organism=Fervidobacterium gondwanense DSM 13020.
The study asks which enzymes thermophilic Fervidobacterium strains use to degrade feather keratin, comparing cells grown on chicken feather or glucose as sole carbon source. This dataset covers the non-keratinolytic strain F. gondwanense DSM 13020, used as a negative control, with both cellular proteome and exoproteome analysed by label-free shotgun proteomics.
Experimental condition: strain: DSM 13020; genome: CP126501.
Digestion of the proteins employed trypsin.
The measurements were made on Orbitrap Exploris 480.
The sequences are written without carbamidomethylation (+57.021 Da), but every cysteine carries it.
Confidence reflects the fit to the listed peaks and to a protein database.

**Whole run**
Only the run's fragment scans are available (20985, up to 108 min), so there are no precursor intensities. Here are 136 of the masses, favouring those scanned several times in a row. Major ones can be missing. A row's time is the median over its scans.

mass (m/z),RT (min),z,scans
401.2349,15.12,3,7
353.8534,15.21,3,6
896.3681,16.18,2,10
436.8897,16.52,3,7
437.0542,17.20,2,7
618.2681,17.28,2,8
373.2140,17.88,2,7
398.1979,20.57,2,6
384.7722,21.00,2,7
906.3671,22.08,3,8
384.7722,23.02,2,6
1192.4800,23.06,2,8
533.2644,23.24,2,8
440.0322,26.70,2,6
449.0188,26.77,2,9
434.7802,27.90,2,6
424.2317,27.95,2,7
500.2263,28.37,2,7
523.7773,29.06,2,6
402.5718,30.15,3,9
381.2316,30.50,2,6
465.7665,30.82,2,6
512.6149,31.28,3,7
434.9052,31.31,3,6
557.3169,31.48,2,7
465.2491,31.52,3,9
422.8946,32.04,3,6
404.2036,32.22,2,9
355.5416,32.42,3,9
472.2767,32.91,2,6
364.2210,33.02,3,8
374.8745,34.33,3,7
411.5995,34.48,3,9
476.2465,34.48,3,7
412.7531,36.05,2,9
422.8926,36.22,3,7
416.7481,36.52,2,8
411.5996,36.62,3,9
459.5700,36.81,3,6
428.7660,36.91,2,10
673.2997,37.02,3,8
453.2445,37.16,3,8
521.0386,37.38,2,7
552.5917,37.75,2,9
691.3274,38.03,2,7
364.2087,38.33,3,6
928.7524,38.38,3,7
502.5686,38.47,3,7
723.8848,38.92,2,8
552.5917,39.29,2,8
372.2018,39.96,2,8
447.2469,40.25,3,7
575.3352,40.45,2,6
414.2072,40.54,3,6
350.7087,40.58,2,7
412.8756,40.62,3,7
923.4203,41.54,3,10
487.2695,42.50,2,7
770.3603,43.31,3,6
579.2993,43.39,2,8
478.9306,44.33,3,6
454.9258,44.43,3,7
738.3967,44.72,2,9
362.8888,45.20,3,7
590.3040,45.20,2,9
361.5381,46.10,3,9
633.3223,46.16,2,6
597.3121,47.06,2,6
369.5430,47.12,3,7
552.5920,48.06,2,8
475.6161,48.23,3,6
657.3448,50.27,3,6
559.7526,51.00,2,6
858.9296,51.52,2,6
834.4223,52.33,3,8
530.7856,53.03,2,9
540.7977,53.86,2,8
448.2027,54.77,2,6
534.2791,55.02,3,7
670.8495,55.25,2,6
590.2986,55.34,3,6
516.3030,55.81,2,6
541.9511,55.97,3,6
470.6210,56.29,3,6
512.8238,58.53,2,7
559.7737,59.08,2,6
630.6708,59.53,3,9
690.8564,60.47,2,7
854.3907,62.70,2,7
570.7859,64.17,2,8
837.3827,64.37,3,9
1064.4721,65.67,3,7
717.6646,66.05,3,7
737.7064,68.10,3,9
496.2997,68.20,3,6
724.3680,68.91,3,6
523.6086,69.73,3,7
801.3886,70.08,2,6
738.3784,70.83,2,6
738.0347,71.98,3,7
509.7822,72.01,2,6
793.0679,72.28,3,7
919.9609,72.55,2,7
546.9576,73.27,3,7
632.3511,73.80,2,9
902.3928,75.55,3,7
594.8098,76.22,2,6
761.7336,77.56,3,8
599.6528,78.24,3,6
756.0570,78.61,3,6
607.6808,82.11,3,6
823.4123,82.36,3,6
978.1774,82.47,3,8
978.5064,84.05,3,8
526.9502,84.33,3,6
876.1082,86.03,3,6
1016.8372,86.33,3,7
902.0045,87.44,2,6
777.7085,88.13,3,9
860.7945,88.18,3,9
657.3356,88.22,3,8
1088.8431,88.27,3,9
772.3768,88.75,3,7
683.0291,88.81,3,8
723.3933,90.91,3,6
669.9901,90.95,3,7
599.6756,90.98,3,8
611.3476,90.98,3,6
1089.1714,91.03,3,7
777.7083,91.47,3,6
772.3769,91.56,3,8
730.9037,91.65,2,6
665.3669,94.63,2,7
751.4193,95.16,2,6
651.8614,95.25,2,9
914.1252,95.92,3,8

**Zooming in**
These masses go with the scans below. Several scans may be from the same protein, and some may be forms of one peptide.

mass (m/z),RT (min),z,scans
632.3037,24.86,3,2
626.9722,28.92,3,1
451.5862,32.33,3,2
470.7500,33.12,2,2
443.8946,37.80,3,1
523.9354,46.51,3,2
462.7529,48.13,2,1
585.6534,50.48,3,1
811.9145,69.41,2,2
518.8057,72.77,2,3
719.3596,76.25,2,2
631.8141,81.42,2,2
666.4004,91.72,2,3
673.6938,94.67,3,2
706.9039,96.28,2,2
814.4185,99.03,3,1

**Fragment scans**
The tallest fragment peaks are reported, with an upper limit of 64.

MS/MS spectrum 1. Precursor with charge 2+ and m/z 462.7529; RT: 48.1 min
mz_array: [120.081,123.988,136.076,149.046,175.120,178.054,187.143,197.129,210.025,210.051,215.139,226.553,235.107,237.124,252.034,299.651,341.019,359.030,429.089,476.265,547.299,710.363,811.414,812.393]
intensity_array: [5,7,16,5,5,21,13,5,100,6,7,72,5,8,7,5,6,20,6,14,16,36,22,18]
Assigned peaks: y1 +R (175.120) | y4 +LMG (476.265) | y5 +A (547.299) | y6 +Y (710.363) | y7 +T (811.414) | b2 +IT (215.139) | b2-H2O (197.129) | a2 (187.143) | Imm-Y (136.076)
Matches:
- ITYALMGR - 99%

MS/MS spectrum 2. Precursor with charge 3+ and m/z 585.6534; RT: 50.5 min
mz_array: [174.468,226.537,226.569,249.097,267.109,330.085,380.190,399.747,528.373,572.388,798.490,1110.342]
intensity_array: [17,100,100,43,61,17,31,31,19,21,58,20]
Assigned peaks: y5 (572.388) | y7 +PE (798.490) | y7²⁺ (399.747) | b2 +EH (267.109) | b3 +I (380.190) | b2-H2O (249.097)
Matches:
- EHIIFTTDPEKGVLR - 90%

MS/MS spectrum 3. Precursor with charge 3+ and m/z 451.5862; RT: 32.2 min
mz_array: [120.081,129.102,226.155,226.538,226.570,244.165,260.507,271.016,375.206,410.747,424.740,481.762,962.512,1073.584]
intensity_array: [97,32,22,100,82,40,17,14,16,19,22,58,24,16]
Assigned peaks: y2 +PK (244.165) | b7²⁺ (375.206) | b8²⁺ +V (424.740) | b9 +N (962.512) | b9²⁺ (481.762) | y1-H2O (129.102) | y2-H2O (226.155) | Imm-F (120.081)
Matches:
- HGRPSITVNFPK - 90%

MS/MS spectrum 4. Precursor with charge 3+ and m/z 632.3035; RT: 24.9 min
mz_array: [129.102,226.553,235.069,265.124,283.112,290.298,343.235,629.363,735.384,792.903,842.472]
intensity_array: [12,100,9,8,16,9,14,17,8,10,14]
Assigned peaks: y3 +PVK (343.235) | y6 +GQT (629.363) | y8 +NV (842.472) | y14²⁺ (735.384) | y15²⁺ +D (792.903) | y1-H2O (129.102) | a2 (283.112)
Matches:
- M[Oxidation]YDNDGNKVNVGQTPVK - 90%

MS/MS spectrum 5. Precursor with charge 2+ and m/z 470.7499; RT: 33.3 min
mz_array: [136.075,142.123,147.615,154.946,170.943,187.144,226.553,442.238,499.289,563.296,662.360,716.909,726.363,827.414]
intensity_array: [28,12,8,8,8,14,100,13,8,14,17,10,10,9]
Against scan 1, the neutral mass is about 15.99 Da heavier. Moved by the same mass: that scan's y5 to 563.296, y6 to 726.363, y7 to 827.414.
Assigned peaks: y5 (563.296) | y6 +Y (726.363) | y7 +T (827.414) | y6-CH4SO (662.360) | a2 (187.144) | Imm-Y (136.075)
Matches:
- ITYALM[Oxidation]GR - 90%

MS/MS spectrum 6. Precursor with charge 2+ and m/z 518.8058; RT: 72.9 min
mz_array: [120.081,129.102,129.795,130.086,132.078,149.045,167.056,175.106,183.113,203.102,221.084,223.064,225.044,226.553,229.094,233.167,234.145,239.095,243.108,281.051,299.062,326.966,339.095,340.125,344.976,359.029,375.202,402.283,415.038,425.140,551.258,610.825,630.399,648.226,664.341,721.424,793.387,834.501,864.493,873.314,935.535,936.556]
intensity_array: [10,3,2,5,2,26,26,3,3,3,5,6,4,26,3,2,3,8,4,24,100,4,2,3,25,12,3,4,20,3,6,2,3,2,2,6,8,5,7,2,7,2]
Assigned peaks: y2 +SK (234.145) | y6 (721.424) | y7 +L (834.501) | b2 +TT (203.102) | y1-H2O (129.102) | y1-NH3 (130.086) | a2 (175.106) | Imm-F (120.081)
Matches:
- TTLFNIISK - 90%

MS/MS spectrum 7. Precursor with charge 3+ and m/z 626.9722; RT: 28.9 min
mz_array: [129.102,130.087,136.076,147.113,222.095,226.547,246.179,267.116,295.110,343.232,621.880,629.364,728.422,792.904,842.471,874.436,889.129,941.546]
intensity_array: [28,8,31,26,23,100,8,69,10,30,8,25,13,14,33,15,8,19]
Against scan 4, this peptide measures about 15.99 Da lighter. Shared peaks include scan 4's y3, y6, y8 and y15²⁺.
Assigned peaks: y1 +K (147.113) | y2 +V (246.179) | y3 +P (343.232) | y6 +GQT (629.364) | y7 +V (728.422) | y8 +N (842.471) | y9 +V (941.546) | y15²⁺ (792.904) | y16²⁺ +Y (874.436) | b2 +MY (295.110) | y1-H2O (129.102) | y1-NH3 (130.087) | a2 (267.116) | Imm-Y (136.076)
Matches:
- MYDNDGNKVNVGQTPVK - 99%

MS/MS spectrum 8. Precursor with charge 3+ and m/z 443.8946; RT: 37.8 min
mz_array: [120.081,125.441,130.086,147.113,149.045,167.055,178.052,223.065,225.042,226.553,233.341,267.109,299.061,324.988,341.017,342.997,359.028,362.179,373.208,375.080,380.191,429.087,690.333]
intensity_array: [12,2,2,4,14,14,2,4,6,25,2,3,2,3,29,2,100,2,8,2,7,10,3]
Relative to scan 2, the neutral mass is about 425.28 Da lighter. Recurring here: scan 2's b2 and b3. Shifted by that mass: that scan's y5 to 147.113 (y1 here), y7 to 373.208 (y3 here).
Assigned peaks: y1 +K (147.113) | y3 +PE (373.208) | y6 +TTD (690.333) | b2 +EH (267.109) | b3 +I (380.191) | y1-NH3 (130.086) | b3-H2O (362.179) | Imm-F (120.081)
Matches:
- EHIIFTTDPEK - 99%

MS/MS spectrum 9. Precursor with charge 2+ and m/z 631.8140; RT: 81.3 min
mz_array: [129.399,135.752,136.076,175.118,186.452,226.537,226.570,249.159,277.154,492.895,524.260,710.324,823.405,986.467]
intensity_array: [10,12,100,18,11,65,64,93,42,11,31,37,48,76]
Assigned peaks: y1 +R (175.118) | y3 +WY (524.260) | y5 +AD (710.324) | y6 +L (823.405) | y7 +Y (986.467) | b2 +LY (277.154) | a2 (249.159) | Imm-Y (136.076)
Matches:
- LYYLADWYR - 99%

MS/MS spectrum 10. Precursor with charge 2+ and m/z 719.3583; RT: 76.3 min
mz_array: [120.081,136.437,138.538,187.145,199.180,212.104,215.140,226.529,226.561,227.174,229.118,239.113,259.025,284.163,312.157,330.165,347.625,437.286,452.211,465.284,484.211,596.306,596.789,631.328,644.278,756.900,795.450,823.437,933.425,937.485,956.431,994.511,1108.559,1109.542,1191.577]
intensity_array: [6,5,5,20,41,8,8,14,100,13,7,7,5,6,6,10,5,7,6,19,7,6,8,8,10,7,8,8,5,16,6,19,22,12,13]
Assigned peaks: none
Matches: unidentified

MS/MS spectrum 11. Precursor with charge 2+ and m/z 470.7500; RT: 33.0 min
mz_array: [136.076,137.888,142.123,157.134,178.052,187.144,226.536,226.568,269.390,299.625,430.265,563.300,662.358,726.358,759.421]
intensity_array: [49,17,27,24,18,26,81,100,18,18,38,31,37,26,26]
Assigned peaks: y5 (563.300) | y6 +Y (726.358) | y6-CH4SO (662.358) | a2 (187.144) | Imm-Y (136.076)
Matches:
- ITYALM[Oxidation]GR - 90%

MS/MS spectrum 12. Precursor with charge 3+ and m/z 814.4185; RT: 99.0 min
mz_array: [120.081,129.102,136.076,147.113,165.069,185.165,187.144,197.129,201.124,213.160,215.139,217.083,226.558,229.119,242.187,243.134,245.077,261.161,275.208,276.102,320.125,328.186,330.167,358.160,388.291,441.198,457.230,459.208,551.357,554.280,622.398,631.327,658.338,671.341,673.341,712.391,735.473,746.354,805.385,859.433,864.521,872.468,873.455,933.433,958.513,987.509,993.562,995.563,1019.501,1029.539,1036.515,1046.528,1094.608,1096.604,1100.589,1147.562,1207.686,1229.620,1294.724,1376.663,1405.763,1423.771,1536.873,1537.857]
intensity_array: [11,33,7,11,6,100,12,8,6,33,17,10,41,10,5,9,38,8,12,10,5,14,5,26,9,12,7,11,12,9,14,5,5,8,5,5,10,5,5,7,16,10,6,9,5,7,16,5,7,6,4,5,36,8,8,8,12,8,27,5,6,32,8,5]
Assigned peaks: y1 +K (147.113) | y5 (631.327) | y6 +D (746.354) | y7 +L (859.433) | y8 +V (958.513) | y9 +A (1029.539) | y10 +A (1100.589) | b2 +IF (261.161) | y1-H2O (129.102) | b6-NH3 (671.341) | Imm-F (120.081)
Matches:
- IFVVDNVDPDNLAAVLDCINPK - 90%

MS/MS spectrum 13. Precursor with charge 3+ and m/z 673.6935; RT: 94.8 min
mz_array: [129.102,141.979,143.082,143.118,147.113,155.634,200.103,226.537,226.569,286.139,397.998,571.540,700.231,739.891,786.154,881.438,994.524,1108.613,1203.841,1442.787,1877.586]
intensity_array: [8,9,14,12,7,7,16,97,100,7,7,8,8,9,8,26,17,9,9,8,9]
Assigned peaks: y1 +K (147.113) | y8 (881.438) | y9 +I (994.524) | y13²⁺ (739.891) | b2 +AA (143.082) | b3 +G (200.103) | y1-H2O (129.102) | int(GLD) (286.139)
Matches:
- AAGLDIEELIIGAKDAYEK - 90%

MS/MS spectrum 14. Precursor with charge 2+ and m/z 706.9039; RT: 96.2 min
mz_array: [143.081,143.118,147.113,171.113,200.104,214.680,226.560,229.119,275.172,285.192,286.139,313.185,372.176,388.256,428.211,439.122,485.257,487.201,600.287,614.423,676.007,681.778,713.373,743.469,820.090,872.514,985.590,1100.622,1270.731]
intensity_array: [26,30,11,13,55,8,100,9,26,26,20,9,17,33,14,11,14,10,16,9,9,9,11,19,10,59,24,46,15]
Relative to scan 13, the neutral mass is about 606.27 Da lighter. Shared peaks include that scan's b2, b3 and y1. Moved by the same mass: that scan's y8 to 275.172 (y3 here), y9 to 388.256 (y4 here).
Assigned peaks: y1 +K (147.113) | y3 +GA (275.172) | y4 +I (388.256) | y6 +LI (614.423) | y7 +E (743.469) | y8 +E (872.514) | y9 +I (985.590) | y10 +D (1100.622) | y12 +GL (1270.731) | b2 +AA (143.081) | b3 +G (200.104) | b4 +L (313.185) | b5 +D (428.211) | a4 (285.192) | int(GL-CO) (143.118) | int(GL) (171.113) | int(LD) (229.119) | int(GLD) (286.139) | int(IEE) (372.176) | int(DIEE) (487.201)
Matches:
- AAGLDIEELIIGAK - 99%

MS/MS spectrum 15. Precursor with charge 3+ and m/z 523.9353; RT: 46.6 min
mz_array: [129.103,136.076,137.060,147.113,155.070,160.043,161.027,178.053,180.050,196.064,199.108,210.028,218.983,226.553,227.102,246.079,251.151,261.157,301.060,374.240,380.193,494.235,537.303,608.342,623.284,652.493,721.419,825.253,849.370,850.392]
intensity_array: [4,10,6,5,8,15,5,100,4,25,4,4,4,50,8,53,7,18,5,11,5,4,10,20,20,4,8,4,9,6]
Assigned peaks: y1 +K (147.113) | y3 +GG (261.157) | y4 +L (374.240) | y5 +Y (537.303) | y6 +A (608.342) | y7 +L (721.419) | b2 +LH (251.151) | b3 +E (380.193) | b4 +N (494.235) | b5 +E (623.284) | b7 +PE (849.370) | y1-H2O (129.103) | Imm-Y (136.076)
Matches:
- LHENEPELAYLGGK - 99%

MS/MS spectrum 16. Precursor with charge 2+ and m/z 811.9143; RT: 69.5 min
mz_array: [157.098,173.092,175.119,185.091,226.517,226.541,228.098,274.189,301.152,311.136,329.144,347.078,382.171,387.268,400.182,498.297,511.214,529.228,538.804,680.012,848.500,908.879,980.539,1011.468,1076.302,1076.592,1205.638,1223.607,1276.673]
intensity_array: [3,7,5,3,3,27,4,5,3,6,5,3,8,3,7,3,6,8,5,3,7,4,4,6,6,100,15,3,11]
Assigned peaks: y1 +R (175.119) | y2 +V (274.189) | y3 +I (387.268) | y7 (848.500) | y9 +PM (1076.592) | y9²⁺ (538.804) | y10 +E (1205.638) | y11 +A (1276.673) | b3-H2O (228.098) | b4-H2O (329.144) | b5-H2O (400.182) | b6-H2O (529.228) | int(TA) (173.092)
Matches:
- SGTTAEPMANYLIVR - 99%

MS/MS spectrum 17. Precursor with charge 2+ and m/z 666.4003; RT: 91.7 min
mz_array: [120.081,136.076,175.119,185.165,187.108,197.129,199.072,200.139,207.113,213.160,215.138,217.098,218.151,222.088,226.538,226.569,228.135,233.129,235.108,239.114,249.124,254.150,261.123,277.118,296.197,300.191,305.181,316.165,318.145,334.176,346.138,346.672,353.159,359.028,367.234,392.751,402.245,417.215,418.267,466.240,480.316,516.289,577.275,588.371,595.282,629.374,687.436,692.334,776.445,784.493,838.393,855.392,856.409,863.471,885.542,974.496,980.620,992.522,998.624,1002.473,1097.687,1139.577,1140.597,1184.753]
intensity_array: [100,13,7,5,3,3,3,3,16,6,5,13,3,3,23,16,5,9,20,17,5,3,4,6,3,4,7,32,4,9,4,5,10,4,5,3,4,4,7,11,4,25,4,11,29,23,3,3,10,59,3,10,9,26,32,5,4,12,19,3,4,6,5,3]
Assigned peaks: y2 +AK (218.151) | y3 +S (305.181) | y4 +L (418.267) | y6 +GL (588.371) | y7 +V (687.436) | y8 +P (784.493) | y8²⁺ (392.751) | y9 +T (885.542) | y10 +L (998.624) | y11 +V (1097.687) | b2 +FS (235.108) | b3 +V (334.176) | y2-H2O (200.139) | y10-H2O (980.620) | b2-H2O (217.098) | b3-H2O (316.165) | a2 (207.113) | int(VL-CO) (185.165) | int(SV) (187.108) | int(PV) (197.129) | int(VL) (213.160) | int(LT) (215.138) | int(PVG) (254.150) | int(SVL) (300.191) | int(PVGL) (367.234) | int(PVGLL) (480.316) | Imm-F (120.081)
Matches:
- FSVLTPVGLLSAK - 99%
Probable second peptide in the scan: THNLEPYFESFINNLR (3+, m/z 665.33): y1 (175.119) | b2 (239.114) | b3 (353.159) | y3 (402.245) | b4 (466.240) | y4 (516.289) | b5 (595.282) | y5 (629.374) | b6 (692.334) | y6 (776.445) | y7 (863.471) | y8 (992.522) | b8 (1002.473) | y9 (1139.577)

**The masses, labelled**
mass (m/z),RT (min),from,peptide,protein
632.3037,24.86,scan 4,M[Oxidation]YDNDGNKVNVGQTPVK,pgi
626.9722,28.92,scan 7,MYDNDGNKVNVGQTPVK,pgi
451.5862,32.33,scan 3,HGRPSITVNFPK,pgi
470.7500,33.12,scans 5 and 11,ITYALM[Oxidation]GR,pgi
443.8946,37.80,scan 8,EHIIFTTDPEK,pgi
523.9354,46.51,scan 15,LHENEPELAYLGGK,pgi
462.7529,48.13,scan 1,ITYALMGR,pgi
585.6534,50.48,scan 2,EHIIFTTDPEKGVLR,pgi
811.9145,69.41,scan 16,SGTTAEPMANYLIVR,pgi
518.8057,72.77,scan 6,TTLFNIISK,pgi
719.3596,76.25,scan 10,unassigned,-
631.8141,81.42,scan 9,LYYLADWYR,pgi
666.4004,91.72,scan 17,FSVLTPVGLLSAK,pgi
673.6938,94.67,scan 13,AAGLDIEELIIGAKDAYEK,pgi
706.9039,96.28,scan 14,AAGLDIEELIIGAK,pgi
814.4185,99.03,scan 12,IFVVDNVDPDNLAAVLDCINPK,pgi

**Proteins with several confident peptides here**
- Scans 1, 2, 3, 4, 5, 6, 7, 8, 9, 11, 12, 13, 14, 15, 16 and 17: 13 peptides of Glucose-6-phosphate isomerase (pgi, A0A1M7T726). These scans cover residues 108-153, 165-179, 200-231, 269-277, 287-303, 343-356, 376-387 and 427-434 of its 453 residues.